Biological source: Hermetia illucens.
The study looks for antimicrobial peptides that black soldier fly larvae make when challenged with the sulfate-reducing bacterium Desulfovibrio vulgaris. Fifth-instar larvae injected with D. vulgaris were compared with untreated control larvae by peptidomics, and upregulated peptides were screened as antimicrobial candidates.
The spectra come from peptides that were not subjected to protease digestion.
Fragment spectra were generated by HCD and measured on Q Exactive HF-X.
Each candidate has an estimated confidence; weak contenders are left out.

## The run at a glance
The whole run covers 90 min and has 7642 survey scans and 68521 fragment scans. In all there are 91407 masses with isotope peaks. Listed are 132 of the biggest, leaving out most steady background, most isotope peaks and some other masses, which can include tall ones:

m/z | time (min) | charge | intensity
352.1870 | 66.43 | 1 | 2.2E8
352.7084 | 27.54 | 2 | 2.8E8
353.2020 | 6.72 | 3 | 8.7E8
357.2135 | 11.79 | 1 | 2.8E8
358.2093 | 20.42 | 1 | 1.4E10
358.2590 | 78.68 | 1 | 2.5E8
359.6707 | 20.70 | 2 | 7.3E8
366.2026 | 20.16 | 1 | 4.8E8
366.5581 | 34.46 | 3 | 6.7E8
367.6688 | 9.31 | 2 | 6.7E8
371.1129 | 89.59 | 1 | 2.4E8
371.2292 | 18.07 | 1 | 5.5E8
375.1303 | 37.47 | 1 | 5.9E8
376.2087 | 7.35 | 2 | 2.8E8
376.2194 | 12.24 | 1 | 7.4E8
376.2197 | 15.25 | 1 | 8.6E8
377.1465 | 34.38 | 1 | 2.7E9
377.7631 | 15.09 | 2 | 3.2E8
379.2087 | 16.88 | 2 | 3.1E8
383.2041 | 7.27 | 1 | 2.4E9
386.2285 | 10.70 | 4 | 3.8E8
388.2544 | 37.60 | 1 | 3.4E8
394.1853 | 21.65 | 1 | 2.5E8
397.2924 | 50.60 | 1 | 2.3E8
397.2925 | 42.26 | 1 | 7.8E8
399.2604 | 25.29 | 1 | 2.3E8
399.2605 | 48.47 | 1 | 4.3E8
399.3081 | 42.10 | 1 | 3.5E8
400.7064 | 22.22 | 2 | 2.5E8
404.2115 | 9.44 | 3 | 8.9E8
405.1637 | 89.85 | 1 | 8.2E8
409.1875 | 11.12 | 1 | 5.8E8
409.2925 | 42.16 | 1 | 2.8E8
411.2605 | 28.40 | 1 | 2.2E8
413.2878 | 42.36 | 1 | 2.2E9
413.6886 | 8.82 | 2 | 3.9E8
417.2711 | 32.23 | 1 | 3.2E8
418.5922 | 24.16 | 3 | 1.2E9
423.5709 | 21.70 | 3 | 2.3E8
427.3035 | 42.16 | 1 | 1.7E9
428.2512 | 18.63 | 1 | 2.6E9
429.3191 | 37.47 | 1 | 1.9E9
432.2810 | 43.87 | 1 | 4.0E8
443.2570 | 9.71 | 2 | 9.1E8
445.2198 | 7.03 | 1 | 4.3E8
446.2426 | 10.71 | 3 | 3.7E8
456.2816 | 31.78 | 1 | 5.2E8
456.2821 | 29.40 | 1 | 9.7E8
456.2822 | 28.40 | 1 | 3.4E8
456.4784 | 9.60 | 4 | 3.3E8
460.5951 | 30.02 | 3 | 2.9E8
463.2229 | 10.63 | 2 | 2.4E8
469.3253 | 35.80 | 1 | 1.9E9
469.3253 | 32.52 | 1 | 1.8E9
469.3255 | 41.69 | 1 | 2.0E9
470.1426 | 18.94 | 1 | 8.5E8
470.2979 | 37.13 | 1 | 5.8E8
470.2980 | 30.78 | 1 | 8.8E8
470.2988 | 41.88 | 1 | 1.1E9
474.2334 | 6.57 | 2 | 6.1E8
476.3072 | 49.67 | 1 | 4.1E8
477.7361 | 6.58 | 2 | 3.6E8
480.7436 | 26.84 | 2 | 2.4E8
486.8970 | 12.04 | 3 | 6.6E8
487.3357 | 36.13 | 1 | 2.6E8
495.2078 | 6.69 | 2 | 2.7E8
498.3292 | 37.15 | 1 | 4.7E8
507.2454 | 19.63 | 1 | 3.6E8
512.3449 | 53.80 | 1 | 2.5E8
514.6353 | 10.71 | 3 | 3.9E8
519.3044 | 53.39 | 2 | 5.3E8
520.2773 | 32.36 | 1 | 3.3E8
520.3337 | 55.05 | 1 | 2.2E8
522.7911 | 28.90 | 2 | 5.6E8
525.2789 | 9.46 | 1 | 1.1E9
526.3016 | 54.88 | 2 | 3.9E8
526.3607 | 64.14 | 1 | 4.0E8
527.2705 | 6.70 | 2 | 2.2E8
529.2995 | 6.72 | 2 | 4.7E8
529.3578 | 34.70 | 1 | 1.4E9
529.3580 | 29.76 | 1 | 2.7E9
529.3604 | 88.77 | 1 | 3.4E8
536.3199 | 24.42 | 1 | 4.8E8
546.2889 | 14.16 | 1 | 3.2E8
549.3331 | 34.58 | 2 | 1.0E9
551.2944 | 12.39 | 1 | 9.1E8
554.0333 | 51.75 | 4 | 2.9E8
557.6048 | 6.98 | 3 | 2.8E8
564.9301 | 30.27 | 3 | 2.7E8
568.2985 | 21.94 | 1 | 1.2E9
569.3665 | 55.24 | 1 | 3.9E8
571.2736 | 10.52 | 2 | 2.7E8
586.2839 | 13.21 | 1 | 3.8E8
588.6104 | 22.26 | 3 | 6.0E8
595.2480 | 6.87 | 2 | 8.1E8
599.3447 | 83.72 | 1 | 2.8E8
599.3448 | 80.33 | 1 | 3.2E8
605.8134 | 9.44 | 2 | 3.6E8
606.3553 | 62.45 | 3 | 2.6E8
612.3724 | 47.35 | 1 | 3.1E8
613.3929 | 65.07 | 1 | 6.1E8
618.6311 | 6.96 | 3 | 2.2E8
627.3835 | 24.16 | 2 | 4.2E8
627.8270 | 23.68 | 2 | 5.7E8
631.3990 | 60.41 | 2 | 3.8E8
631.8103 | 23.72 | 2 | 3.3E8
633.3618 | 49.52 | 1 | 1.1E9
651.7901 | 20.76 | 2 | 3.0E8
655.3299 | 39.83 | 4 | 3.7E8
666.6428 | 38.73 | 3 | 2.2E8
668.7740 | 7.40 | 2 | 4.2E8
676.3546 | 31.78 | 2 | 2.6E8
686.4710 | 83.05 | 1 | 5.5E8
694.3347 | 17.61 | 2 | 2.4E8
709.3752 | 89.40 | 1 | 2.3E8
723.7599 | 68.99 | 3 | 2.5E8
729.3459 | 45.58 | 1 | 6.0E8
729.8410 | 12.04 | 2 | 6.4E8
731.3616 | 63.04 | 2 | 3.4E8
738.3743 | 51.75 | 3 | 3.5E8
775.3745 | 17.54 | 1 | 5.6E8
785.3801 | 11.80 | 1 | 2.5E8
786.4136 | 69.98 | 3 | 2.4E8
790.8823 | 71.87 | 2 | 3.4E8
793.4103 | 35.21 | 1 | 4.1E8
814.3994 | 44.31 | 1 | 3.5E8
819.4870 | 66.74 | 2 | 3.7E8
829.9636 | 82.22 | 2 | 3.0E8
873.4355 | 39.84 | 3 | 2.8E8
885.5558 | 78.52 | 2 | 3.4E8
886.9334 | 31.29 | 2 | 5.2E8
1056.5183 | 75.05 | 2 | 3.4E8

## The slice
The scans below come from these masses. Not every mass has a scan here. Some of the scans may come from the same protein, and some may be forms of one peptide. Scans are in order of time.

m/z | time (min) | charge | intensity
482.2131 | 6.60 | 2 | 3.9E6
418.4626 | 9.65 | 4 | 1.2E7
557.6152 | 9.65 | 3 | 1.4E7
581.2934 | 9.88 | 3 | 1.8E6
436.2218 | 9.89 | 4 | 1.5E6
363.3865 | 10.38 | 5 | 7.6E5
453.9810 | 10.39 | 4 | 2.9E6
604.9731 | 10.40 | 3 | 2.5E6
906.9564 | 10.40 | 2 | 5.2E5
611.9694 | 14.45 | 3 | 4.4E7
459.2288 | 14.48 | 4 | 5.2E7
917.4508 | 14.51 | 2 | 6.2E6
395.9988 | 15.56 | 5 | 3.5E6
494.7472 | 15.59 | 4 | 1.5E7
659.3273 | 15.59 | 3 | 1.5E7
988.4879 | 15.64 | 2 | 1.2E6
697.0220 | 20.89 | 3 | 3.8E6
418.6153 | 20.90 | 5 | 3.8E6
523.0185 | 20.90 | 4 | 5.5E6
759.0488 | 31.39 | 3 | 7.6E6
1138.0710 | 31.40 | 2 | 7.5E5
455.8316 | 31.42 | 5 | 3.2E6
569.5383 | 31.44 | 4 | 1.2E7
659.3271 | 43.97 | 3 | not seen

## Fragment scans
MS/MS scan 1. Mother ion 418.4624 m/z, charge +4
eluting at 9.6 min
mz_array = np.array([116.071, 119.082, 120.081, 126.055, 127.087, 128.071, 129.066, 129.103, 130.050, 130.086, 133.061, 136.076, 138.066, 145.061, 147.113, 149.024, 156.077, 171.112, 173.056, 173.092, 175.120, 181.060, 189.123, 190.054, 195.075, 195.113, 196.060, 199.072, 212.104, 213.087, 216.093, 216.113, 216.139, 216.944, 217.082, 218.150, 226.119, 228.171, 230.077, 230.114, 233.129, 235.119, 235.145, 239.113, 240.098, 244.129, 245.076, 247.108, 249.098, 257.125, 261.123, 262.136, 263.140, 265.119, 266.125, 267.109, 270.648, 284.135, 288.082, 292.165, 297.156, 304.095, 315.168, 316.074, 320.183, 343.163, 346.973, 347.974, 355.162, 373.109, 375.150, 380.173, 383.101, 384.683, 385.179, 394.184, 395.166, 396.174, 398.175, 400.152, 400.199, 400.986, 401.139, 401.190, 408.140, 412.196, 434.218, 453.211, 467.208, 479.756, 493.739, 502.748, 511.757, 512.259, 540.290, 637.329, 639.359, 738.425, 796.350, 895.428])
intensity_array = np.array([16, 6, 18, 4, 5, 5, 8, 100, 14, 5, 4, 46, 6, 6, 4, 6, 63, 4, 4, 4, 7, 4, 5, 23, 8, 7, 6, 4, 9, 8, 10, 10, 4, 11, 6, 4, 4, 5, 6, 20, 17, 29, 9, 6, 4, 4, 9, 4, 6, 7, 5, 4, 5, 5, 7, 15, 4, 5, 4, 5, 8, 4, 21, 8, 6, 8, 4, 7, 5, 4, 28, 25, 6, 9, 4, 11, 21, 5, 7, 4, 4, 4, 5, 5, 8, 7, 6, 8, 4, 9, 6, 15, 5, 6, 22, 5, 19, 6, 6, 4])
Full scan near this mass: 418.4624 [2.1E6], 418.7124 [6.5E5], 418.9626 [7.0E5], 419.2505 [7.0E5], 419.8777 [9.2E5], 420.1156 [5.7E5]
Fragment annotation:
- 156.08: y1
- 136.08: immonium Y
- 235.12: b2
- 380.17: b3-H2O
- 540.29: y4
- 395.17: y3-NH3
- 639.36: y5
- 267.11: y2-NH3
- 394.18: y3-H2O
- 408.14: int. DEY
- 412.20: y3
- 266.13: y2-H2O
- 138.07: y1-H2O
- 738.43: y6
- 796.35: int. PYKDEY
- 320.18: y5++
- 637.33: y10++
- 284.14: y2
- 467.21: b7++
- 262.14: y4-NH3++
- 270.65: y4++
Best hit: HPYKDEYVVKQQH 0.99
From: Pupal cuticle protein Edg-78E (HERILL_LOCUS13157, A0A7R8V1W0)

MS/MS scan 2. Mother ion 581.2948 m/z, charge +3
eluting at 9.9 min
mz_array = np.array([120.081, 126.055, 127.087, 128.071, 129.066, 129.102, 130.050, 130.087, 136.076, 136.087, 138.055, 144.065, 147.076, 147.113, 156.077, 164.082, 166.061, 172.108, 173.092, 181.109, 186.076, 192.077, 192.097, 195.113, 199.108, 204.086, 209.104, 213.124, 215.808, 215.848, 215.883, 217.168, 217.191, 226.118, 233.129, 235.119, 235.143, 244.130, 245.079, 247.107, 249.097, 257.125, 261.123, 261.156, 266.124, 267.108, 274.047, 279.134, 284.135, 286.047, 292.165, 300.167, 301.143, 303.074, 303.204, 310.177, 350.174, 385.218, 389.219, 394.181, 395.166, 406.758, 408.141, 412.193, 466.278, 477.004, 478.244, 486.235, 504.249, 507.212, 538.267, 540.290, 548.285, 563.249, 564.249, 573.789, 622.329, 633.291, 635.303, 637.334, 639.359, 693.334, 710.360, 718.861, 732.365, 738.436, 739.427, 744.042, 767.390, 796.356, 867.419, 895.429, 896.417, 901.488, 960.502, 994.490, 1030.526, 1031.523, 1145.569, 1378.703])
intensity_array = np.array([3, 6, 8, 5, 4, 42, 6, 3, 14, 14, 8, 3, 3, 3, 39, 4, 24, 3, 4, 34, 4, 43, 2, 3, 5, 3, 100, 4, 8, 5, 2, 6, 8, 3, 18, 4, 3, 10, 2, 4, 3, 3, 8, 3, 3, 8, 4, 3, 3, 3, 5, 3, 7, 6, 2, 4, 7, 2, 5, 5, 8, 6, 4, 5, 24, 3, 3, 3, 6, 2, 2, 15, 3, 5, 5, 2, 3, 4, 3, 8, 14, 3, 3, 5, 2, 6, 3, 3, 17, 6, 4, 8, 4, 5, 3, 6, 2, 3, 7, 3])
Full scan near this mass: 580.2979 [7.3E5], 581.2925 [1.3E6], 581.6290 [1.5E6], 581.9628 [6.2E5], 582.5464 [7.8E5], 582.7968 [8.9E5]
Relative to scan 1, the neutral mass is about 71.04 Da heavier. Recurring here: that scan's y1, y2, y3, y4, y5, y6 and y10++.
Fragment annotation:
- 209.10: b2
- 156.08: y1
- 181.11: a2
- 767.39: y12++
- 540.29: y4
- 136.08: immonium Y
- 639.36: y5
- 395.17: y3-NH3
- 267.11: y2-NH3
- 637.33: y10++
- 1145.57: y9
- 504.25: int. PYKD
- 738.44: y6
- 796.36: int. PYKDEY
- 394.18: y3-H2O
- 389.22: int. PYK
- 412.19: y3
- 718.86: y11++
- 901.49: y7
- 408.14: int. DEY
- 633.29: int. PYKDE
- 284.14: y2
- 266.12: y2-H2O
- 622.33: y5-NH3
- 1031.52: y8 iso1
- 710.36: y11-NH3++
- 507.21: int. DEYV
- 1030.53: y8
- 385.22: int. KQQ
Best hit: AHPYKDEYVVKQQH 0.99
From: Pupal cuticle protein Edg-78E (HERILL_LOCUS13157, A0A7R8V1W0)

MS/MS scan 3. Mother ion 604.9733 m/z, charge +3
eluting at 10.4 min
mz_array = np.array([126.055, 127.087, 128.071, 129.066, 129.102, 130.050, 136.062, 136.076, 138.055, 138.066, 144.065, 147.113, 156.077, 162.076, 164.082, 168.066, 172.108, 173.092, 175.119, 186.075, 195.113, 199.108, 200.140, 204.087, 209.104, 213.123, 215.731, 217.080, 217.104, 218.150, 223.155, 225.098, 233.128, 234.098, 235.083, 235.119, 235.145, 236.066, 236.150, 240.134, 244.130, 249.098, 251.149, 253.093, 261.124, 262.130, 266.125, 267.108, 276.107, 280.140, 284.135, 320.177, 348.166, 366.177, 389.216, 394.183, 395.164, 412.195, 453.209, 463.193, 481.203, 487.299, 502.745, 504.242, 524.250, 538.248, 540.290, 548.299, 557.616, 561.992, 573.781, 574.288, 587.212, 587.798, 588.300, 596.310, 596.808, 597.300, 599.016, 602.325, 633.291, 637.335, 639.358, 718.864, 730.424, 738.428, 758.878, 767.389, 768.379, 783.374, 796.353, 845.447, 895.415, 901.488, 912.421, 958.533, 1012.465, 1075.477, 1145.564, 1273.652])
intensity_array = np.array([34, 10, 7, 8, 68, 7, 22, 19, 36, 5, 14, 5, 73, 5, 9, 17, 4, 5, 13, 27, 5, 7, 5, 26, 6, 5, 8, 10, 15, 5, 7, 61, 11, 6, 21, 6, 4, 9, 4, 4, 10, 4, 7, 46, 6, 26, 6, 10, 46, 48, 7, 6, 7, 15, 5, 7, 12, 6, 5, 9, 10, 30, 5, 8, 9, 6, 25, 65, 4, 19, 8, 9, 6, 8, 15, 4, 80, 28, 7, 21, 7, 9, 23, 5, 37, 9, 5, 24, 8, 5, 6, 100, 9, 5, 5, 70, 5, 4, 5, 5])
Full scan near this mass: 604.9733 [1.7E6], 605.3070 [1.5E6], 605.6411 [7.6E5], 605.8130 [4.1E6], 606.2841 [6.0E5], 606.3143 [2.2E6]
Relative to scan 2, this peptide measures about 71.04 Da heavier. The peaks in common include scan 2's y4, y5, y6, y7, y9, y10++, y11++ and y12++. Shifted by that mass: scan 2's b2 to 280.14 (b3 here).
Fragment annotation:
- 156.08: y1
- 280.14: b3
- 262.13: b3-H2O
- 540.29: y4
- 767.39: y12++
- 639.36: y5
- 136.08: immonium Y
- 395.16: y3-NH3
- 267.11: y2-NH3
- 738.43: y6
- 637.34: y10++
- 504.24: int. PYKD
- 394.18: y3-H2O
- 284.14: y2
- 633.29: int. PYKDE
- 412.20: y3
- 538.25: b9++
- 266.13: y2-H2O
- 796.35: int. PYKDEY
- 138.07: y1-H2O
- 758.88: y12-NH3++
- 1273.65: y10
- 901.49: y7
- 389.22: int. PYK
- 718.86: y11++
- 783.37: b7
- 1145.56: y9
- 912.42: b8
- 1075.48: b9
- 557.62: y13+++
Best hit: AAHPYKDEYVVKQQH 0.99
From: Pupal cuticle protein Edg-78E (HERILL_LOCUS13157, A0A7R8V1W0)

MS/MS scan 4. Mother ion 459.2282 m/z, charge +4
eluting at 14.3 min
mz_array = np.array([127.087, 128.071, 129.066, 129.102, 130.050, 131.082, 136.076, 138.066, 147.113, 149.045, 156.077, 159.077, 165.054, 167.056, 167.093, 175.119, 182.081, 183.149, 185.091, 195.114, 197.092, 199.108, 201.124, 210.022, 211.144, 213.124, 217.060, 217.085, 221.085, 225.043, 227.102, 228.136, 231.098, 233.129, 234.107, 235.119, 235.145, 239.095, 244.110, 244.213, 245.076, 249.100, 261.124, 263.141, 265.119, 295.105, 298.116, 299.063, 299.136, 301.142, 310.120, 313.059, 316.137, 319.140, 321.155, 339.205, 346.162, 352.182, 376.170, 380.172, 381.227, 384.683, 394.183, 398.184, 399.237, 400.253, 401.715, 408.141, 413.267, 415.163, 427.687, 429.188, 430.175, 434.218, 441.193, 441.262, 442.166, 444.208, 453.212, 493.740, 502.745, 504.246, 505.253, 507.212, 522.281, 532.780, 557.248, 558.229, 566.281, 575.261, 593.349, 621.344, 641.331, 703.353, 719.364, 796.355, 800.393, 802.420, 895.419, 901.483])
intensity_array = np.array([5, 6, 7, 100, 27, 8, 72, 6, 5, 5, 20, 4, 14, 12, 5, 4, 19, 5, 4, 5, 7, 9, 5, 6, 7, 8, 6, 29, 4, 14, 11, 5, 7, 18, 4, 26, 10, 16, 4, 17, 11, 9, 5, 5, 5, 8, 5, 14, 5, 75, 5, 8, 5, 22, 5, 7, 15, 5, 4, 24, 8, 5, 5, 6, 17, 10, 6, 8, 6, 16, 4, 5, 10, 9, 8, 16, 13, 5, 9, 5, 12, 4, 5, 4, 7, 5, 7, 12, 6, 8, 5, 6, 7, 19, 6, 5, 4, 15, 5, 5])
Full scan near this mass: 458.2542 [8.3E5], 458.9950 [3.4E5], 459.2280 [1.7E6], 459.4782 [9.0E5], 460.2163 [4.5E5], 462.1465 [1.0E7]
Against scan 1, the neutral mass is about 163.06 Da heavier. Shared peaks include that scan's b2. Shifted by that mass, divided by the ion's charge: scan 1's y1 to 319.14 (y2 here), y3 to 575.26 (y4 here), y4 to 703.35 (y5 here), y4++ to 352.18 (y5++ here), y5 to 802.42 (y6 here).
Fragment annotation:
- 136.08: immonium Y
- 235.12: b2
- 380.17: b3-H2O
- 319.14: y2
- 703.35: y5
- 182.08: y1
- 802.42: y6
- 558.23: y4-NH3
- 430.18: y3-NH3
- 575.26: y4
- 408.14: int. DEY
- 557.25: y4-H2O
- 522.28: int. KQQH
- 398.18: b3
- 401.72: y6++
- 566.28: b9++
- 352.18: y5++
- 394.18: int. QQH
- 429.19: y3-H2O
- 796.36: int. PYKDEY
- 901.48: y7
- 321.16: b5++
- 532.78: y8++
- 507.21: int. DEYV
- 504.25: int. PYKD
- 800.39: y12++
Best hit: HPYKDEYVVKQQHY 0.99
From: Pupal cuticle protein Edg-78E (HERILL_LOCUS13157, A0A7R8V1W0)

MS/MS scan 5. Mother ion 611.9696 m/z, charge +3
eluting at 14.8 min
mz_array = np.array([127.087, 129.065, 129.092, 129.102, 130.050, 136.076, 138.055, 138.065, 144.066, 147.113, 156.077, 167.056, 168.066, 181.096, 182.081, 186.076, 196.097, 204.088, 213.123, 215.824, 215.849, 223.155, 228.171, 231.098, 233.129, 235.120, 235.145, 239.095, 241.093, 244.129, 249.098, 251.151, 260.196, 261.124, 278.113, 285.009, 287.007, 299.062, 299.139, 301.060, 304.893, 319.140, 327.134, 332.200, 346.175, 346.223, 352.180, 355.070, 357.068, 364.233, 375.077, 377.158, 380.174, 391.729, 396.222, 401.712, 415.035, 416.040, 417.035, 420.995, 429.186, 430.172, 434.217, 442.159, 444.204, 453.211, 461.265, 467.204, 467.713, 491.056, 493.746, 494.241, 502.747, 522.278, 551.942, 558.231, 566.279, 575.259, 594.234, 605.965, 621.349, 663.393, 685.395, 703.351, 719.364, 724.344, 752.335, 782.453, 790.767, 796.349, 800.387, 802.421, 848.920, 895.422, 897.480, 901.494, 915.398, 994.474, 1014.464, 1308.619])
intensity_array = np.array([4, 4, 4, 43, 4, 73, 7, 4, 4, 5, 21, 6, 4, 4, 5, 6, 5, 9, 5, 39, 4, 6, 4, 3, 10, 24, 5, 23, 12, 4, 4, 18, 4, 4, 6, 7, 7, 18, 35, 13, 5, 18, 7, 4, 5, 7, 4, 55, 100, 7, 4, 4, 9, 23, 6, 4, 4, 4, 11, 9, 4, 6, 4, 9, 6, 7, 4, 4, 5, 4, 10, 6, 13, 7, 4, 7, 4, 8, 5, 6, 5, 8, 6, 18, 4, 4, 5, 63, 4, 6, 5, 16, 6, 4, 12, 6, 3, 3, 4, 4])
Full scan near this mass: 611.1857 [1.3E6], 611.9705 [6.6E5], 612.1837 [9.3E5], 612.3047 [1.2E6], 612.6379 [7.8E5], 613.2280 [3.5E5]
The same neutral mass as scan 4, at another charge. Recurring here: that scan's y2, y4, y5, y5++, y6, y6++, y7 and y12++.
Fragment annotation:
- 136.08: immonium Y
- 235.12: b2
- 703.35: y5
- 319.14: y2
- 802.42: y6
- 380.17: b3-H2O
- 575.26: y4
- 558.23: y4-NH3
- 522.28: int. KQQH
- 430.17: y3-NH3
- 605.97: p-H2O+++
- 848.92: y13++
- 901.49: y7
- 796.35: int. PYKDEY
- 182.08: y1
- 800.39: y12++
- 752.34: b6-H2O
- 566.28: b9++
- 1014.46: b8-H2O
- 401.71: y6++
- 429.19: y3-H2O
- 1308.62: y10
- 467.20: b7++
- 377.16: b6-NH3++
- 352.18: y5++
- 915.40: b7-H2O
Best hit: HPYKDEYVVKQQHY 0.99
From: Pupal cuticle protein Edg-78E (HERILL_LOCUS13157, A0A7R8V1W0)

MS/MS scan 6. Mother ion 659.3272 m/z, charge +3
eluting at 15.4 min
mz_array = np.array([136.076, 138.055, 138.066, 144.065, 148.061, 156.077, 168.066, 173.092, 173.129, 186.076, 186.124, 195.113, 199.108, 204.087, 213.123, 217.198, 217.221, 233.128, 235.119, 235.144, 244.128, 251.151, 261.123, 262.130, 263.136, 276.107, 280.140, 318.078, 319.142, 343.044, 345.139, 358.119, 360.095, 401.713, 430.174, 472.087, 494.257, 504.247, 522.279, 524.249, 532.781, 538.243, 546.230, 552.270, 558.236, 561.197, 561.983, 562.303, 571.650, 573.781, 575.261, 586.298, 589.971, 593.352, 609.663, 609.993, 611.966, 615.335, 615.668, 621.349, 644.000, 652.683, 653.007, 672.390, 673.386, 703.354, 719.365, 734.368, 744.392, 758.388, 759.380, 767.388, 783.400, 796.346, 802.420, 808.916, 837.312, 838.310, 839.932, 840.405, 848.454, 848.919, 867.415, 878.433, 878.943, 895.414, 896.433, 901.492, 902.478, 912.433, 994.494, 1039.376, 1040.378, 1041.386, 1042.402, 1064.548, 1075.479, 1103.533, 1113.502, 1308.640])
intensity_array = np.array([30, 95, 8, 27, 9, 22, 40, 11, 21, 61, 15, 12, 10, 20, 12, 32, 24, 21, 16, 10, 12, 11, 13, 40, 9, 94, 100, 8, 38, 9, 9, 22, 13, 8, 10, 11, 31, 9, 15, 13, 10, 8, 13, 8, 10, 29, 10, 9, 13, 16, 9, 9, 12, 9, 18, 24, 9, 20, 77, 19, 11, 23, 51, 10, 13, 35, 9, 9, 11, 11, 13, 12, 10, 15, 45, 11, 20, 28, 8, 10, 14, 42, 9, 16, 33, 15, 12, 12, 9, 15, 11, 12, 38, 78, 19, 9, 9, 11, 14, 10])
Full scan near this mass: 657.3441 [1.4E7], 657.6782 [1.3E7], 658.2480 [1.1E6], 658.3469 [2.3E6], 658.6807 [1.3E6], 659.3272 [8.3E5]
Against scan 5, this peptide measures about 142.07 Da heavier. Recurring here: scan 5's y2, y4, y5, y6, y6++, y7, y10 and y13++. Moved by the same mass, divided by the ion's charge: scan 5's b7++ to 538.24 (b9++ here).
Fragment annotation:
- 280.14: b3
- 802.42: y6
- 848.92: y13++
- 262.13: b3-H2O
- 319.14: y2
- 703.35: y5
- 136.08: immonium Y
- 912.43: b8
- 522.28: int. KQQH
- 901.49: y7
- 430.17: y3-NH3
- 532.78: y8++
- 840.41: y13-NH3++
- 558.24: y4-NH3
- 1308.64: y10
- 504.25: int. PYKD
- 1075.48: b9
- 575.26: y4
- 1064.55: y8
- 611.97: y14+++
- 401.71: y6++
- 538.24: b9++
Best hit: AAHPYKDEYVVKQQHY 0.99
From: Pupal cuticle protein Edg-78E (HERILL_LOCUS13157, A0A7R8V1W0)

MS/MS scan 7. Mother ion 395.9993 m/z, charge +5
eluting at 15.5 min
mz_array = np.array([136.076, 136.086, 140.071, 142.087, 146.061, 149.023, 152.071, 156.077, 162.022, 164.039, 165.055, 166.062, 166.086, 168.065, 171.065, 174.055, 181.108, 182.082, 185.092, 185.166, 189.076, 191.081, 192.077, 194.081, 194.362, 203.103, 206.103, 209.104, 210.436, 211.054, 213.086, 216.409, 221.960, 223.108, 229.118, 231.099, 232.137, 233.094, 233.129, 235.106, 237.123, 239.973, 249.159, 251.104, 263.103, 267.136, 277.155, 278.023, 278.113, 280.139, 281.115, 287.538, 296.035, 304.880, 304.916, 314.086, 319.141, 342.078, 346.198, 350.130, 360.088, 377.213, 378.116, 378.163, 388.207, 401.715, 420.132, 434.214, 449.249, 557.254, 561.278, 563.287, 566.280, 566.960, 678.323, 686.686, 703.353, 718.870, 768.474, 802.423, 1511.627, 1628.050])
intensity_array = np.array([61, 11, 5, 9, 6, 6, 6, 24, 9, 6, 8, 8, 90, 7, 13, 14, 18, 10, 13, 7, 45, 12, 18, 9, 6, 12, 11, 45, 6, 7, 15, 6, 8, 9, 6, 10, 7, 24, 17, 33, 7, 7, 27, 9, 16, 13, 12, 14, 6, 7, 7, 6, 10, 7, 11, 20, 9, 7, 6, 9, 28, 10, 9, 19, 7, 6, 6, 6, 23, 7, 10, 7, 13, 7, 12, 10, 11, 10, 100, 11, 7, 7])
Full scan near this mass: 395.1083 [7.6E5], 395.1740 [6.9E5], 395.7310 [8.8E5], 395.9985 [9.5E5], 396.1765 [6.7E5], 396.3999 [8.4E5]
Same neutral mass as scan 6, in a different charge state and at about the same time. Shared peaks include scan 6's b3, y2, y5, y6 and y6++.
Fragment annotation:
- 136.08: immonium Y
- 566.28: y13+++
- 802.42: y6
- 703.35: y5
- 182.08: y1
- 718.87: y11++
- 319.14: y2
- 280.14: b3
- 401.72: y6++
Best hit: AAHPYKDEYVVKQQHY 0.85 / anything else 0.15
From: Pupal cuticle protein Edg-78E (HERILL_LOCUS13157, A0A7R8V1W0)

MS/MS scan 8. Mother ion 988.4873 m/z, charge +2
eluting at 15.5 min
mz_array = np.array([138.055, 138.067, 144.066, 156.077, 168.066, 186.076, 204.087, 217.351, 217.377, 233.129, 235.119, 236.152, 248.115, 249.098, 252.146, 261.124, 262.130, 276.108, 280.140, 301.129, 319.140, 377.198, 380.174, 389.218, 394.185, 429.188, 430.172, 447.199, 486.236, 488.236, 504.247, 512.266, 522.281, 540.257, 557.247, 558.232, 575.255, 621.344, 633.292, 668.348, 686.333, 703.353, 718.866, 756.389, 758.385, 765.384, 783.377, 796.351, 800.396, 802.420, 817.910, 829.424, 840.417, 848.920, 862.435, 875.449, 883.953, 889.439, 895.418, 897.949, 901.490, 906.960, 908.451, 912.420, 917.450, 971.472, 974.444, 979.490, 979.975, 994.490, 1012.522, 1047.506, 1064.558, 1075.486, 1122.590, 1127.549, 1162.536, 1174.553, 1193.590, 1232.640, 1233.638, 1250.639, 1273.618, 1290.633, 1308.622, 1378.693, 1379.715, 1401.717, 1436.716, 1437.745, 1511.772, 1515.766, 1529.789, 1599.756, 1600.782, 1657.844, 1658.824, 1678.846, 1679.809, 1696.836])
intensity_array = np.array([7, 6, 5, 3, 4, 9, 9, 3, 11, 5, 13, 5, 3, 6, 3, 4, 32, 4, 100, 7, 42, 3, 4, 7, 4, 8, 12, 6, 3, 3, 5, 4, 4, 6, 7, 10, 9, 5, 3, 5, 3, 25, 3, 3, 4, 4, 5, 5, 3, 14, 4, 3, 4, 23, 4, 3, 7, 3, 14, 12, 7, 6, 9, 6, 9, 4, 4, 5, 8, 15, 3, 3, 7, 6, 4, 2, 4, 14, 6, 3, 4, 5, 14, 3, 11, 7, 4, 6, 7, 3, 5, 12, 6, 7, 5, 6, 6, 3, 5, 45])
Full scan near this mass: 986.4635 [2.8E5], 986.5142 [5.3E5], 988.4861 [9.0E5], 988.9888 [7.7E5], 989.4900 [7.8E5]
Same neutral mass as scan 7, at another charge and at about the same time. The peaks in common include scan 7's b3, y2, y5, y6 and y11++.
Fragment annotation:
- 280.14: b3
- 1696.84: y13
- 319.14: y2
- 262.13: b3-H2O
- 703.35: y5
- 848.92: y13++
- 1273.62: b11
- 802.42: y6
- 1174.55: b10
- 235.12: int. HP
- 897.95: b15++
- 430.17: y3-NH3
- 1308.62: y10
- 558.23: y4-NH3
- 575.26: y4
- 917.45: y14++
- 908.45: y14-H2O++
- 979.98: p-NH3++
- 429.19: y3-H2O
- 389.22: int. PYK
- 301.13: y2-H2O
- 1064.56: y8
- 901.49: y7
- 1436.72: y11
- 557.25: y4-H2O
- 1657.84: b14
- 1193.59: y9
- 1075.49: b9
- 447.20: y3
- 540.26: b5
- 1529.79: b13
- 912.42: b8
- 1401.72: b12
- 1679.81: y13-NH3
- 504.25: int. PYKD
- 783.38: b7
- 233.13: int. PY-CO
- 979.49: p-H2O++
- 796.35: int. PYKDEY
- 668.35: b6
- 1511.77: b13-H2O
- 765.38: b13++
- 522.28: int. KQQH
- 261.12: int. PY
- 512.27: a5
- 394.19: int. QQH
- 718.87: y11++
- 756.39: b13-H2O++
- 829.42: b14++
- 633.29: int. PYKDE
- 800.40: y12++
- 686.33: y5-NH3
- 252.15: a3
- 889.44: b15-NH3++
Best hit: AAHPYKDEYVVKQQHY 0.99
From: Pupal cuticle protein Edg-78E (HERILL_LOCUS13157, A0A7R8V1W0)

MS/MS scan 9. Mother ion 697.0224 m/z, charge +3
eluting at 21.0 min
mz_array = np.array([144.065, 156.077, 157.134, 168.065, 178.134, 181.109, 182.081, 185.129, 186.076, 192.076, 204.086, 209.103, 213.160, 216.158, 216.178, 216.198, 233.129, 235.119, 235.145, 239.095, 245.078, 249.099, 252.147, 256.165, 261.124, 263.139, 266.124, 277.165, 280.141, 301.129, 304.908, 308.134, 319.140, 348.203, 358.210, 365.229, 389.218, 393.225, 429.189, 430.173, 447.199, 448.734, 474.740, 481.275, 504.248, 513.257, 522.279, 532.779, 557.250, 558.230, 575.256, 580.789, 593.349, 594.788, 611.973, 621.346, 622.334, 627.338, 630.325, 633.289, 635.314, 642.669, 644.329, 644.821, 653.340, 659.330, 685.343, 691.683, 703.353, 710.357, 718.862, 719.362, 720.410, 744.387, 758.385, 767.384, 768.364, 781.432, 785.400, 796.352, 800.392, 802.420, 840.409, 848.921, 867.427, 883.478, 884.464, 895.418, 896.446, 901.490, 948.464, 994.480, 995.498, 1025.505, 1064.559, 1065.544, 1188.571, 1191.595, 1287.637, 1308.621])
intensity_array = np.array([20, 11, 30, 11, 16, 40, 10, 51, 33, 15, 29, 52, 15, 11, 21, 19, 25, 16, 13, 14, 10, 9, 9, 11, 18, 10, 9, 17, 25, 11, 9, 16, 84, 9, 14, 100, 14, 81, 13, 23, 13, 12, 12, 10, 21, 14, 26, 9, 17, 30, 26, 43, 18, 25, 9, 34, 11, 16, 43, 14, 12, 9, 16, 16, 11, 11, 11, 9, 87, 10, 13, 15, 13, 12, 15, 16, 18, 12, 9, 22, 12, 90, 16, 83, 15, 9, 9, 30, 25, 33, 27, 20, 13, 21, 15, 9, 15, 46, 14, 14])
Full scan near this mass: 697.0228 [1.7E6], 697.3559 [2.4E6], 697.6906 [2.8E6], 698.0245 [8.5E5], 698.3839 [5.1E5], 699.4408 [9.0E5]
Against scan 7, this peptide measures about 113.09 Da heavier. Shared peaks include that scan's y1, y2, y5, y6 and y11++. Moved by the same mass: that scan's b3 to 393.23 (b4 here).
Fragment annotation:
- 365.23: a4
- 802.42: y6
- 703.35: y5
- 319.14: y2
- 848.92: y13++
- 393.23: b4
- 209.10: int. AH
- 185.13: b2
- 181.11: int. AH-CO
- 901.49: y7
- 558.23: y4-NH3
- 157.13: a2
- 522.28: int. KQQH
- 575.26: y4
- 594.79: b10++
- 233.13: int. PY-CO
- 280.14: int. AAH
- 430.17: y3-NH3
- 796.35: int. PYKDEY
- 1025.51: b9
- 504.25: b9-H2O++
- 261.12: int. PY
- 557.25: y4-H2O
- 644.33: b11++
- 840.41: y13-NH3++
- 235.12: int. HP
- 1188.57: b10
- 1064.56: y8
- 719.36: y11++ iso1
- 1308.62: y10
- 633.29: int. PYKDE
- 1287.64: b11
- 513.26: b9++
- 389.22: int. PYK
- 447.20: y3
- 429.19: y3-H2O
- 235.15: int. YV-CO
- 718.86: y11++
- 635.31: b11-H2O++
- 781.43: b7
- 448.73: b8++
- 800.39: y12++
- 653.34: b6
- 256.17: b3
- 659.33: y16+++
- 301.13: y2-H2O
- 685.34: b12-NH3++
- 182.08: y1
- 263.14: int. YV
- 245.08: int. DE
- 532.78: y8++
- 884.46: y7-NH3
- 785.40: y6-NH3
- 611.97: y14+++
- 266.12: int. QH
Best hit: IAAHPYKDEYVVKQQHY 0.99
From: Pupal cuticle protein Edg-78E (HERILL_LOCUS13157, A0A7R8V1W0)

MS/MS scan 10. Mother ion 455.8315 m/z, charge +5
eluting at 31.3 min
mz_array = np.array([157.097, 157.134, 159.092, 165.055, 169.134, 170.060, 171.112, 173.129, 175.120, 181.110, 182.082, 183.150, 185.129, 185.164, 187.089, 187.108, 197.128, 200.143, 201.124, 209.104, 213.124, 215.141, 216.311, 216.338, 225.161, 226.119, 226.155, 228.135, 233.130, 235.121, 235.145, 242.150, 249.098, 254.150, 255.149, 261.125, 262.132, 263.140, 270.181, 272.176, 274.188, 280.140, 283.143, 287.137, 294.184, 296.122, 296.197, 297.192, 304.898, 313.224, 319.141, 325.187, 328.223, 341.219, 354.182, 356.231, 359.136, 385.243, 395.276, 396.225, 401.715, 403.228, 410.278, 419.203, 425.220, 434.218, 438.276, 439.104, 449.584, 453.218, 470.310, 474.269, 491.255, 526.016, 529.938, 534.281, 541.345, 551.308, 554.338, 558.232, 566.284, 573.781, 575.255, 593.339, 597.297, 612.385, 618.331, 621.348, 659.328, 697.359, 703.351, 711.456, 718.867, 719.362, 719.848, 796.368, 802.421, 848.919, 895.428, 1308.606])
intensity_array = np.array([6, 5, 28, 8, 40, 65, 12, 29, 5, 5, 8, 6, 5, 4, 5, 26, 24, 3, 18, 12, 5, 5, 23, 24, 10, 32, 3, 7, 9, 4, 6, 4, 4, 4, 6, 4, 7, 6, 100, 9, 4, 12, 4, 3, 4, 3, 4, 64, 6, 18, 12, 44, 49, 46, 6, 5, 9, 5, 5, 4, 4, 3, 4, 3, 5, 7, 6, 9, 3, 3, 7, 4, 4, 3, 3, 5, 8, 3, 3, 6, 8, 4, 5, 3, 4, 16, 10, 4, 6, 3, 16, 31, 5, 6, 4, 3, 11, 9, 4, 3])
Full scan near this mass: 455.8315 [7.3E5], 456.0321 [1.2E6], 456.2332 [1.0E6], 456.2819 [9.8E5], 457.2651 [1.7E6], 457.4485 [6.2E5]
Compared with scan 9, this peptide measures about 186.08 Da heavier. Recurring here: that scan's y2, y4, y5, y6, y10, y11++, y13++ and y16+++.
Fragment annotation:
- 159.09: immonium W
- 703.35: y5
- 319.14: y2
- 802.42: y6
- 848.92: y13++
- 272.18: a2
- 182.08: y1
- 566.28: y13+++
- 719.36: y11++ iso1
- 659.33: y16+++
- 558.23: y4-NH3
- 718.87: y11++
- 575.26: y4
- 401.72: y6++
- 235.12: y5+++
- 597.30: y9++
- 1308.61: y10
Best hit: WIAAHPYKDEYVVKQQHY 0.90
From: Pupal cuticle protein Edg-78E (HERILL_LOCUS13157, A0A7R8V1W0)

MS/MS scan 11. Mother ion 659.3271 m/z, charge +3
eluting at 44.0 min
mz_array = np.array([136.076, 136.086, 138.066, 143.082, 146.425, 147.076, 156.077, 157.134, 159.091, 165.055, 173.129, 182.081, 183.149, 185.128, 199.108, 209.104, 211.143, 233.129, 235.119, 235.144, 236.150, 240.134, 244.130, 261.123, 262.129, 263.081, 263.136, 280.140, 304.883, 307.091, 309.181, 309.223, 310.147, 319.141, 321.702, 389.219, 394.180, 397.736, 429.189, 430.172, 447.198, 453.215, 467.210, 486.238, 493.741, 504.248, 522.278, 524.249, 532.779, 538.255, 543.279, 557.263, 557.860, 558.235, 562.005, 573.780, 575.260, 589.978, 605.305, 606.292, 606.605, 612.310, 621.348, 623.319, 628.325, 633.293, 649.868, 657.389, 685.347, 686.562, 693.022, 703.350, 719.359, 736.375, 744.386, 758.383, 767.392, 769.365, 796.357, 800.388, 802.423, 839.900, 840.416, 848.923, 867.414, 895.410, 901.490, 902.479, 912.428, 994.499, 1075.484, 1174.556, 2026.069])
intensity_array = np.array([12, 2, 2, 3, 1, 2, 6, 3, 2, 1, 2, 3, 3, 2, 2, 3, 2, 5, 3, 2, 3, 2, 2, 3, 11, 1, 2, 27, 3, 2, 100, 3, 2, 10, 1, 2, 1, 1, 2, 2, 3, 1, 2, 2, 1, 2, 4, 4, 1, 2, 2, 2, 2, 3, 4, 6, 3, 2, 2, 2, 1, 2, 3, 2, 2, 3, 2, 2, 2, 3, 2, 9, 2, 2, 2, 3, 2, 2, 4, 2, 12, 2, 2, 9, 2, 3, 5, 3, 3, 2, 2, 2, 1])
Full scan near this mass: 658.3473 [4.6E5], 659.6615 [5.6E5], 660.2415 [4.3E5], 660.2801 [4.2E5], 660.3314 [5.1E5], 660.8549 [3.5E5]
The same precursor as scan 6, but 29 min later. The peaks in common include scan 6's b9++, y2, y4, y5, y6, y7, y8++ and y13++.
Fragment annotation:
- 280.14: b3
- 802.42: y6
- 136.08: immonium Y
- 262.13: b3-H2O
- 319.14: y2
- 848.92: y13++
- 703.35: y5
- 901.49: y7
- 796.36: int. PYKDEY
- 522.28: int. KQQH
- 895.41: b8-NH3
- 558.24: y4-NH3
- 182.08: y1
- 575.26: y4
- 143.08: b2
- 447.20: y3
- 633.29: int. PYKDE
- 912.43: b8
- 430.17: y3-NH3
- 538.26: b9++
- 1174.56: b10
- 504.25: int. PYKD
- 1075.48: b9
- 429.19: y3-H2O
- 800.39: y12++
- 389.22: int. PYK
- 840.42: y13-NH3++
- 532.78: y8++
Best hit: AAHPYKDEYVVKQQHY 0.99
From: Pupal cuticle protein Edg-78E (HERILL_LOCUS13157, A0A7R8V1W0)

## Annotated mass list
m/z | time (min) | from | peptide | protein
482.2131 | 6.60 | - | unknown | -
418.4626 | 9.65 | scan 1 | HPYKDEYVVKQQH | Pupal cuticle protein Edg-78E (A0A7R8V1W0)
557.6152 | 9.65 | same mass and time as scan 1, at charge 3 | HPYKDEYVVKQQH | Pupal cuticle protein Edg-78E (A0A7R8V1W0)
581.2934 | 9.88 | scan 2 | AHPYKDEYVVKQQH | Pupal cuticle protein Edg-78E (A0A7R8V1W0)
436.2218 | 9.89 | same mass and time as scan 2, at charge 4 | AHPYKDEYVVKQQH | Pupal cuticle protein Edg-78E (A0A7R8V1W0)
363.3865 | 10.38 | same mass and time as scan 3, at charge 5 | AAHPYKDEYVVKQQH | Pupal cuticle protein Edg-78E (A0A7R8V1W0)
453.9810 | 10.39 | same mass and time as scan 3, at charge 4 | AAHPYKDEYVVKQQH | Pupal cuticle protein Edg-78E (A0A7R8V1W0)
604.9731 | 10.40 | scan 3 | AAHPYKDEYVVKQQH | Pupal cuticle protein Edg-78E (A0A7R8V1W0)
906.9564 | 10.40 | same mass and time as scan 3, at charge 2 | AAHPYKDEYVVKQQH | Pupal cuticle protein Edg-78E (A0A7R8V1W0)
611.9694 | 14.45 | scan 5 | HPYKDEYVVKQQHY | Pupal cuticle protein Edg-78E (A0A7R8V1W0)
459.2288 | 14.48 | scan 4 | HPYKDEYVVKQQHY | Pupal cuticle protein Edg-78E (A0A7R8V1W0)
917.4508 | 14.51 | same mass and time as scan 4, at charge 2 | HPYKDEYVVKQQHY | Pupal cuticle protein Edg-78E (A0A7R8V1W0)
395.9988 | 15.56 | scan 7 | AAHPYKDEYVVKQQHY | Pupal cuticle protein Edg-78E (A0A7R8V1W0)
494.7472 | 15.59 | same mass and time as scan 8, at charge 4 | AAHPYKDEYVVKQQHY | Pupal cuticle protein Edg-78E (A0A7R8V1W0)
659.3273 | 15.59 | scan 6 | AAHPYKDEYVVKQQHY | Pupal cuticle protein Edg-78E (A0A7R8V1W0)
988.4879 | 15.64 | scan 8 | AAHPYKDEYVVKQQHY | Pupal cuticle protein Edg-78E (A0A7R8V1W0)
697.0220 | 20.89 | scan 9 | IAAHPYKDEYVVKQQHY | Pupal cuticle protein Edg-78E (A0A7R8V1W0)
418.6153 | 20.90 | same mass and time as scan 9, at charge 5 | IAAHPYKDEYVVKQQHY | Pupal cuticle protein Edg-78E (A0A7R8V1W0)
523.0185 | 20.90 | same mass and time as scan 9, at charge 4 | IAAHPYKDEYVVKQQHY | Pupal cuticle protein Edg-78E (A0A7R8V1W0)
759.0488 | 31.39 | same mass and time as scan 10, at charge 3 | WIAAHPYKDEYVVKQQHY | Pupal cuticle protein Edg-78E (A0A7R8V1W0)
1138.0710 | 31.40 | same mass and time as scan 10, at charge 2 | WIAAHPYKDEYVVKQQHY | Pupal cuticle protein Edg-78E (A0A7R8V1W0)
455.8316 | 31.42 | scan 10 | WIAAHPYKDEYVVKQQHY | Pupal cuticle protein Edg-78E (A0A7R8V1W0)
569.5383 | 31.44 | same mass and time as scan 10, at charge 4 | WIAAHPYKDEYVVKQQHY | Pupal cuticle protein Edg-78E (A0A7R8V1W0)
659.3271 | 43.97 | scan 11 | AAHPYKDEYVVKQQHY | Pupal cuticle protein Edg-78E (A0A7R8V1W0)

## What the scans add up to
- Scans 1, 2, 3, 4, 5, 6, 7, 8, 9, 10 and 11: 7 peptides of Pupal cuticle protein Edg-78E (HERILL_LOCUS13157, A0A7R8V1W0). These scans cover residues 114-131 of its 131 residues.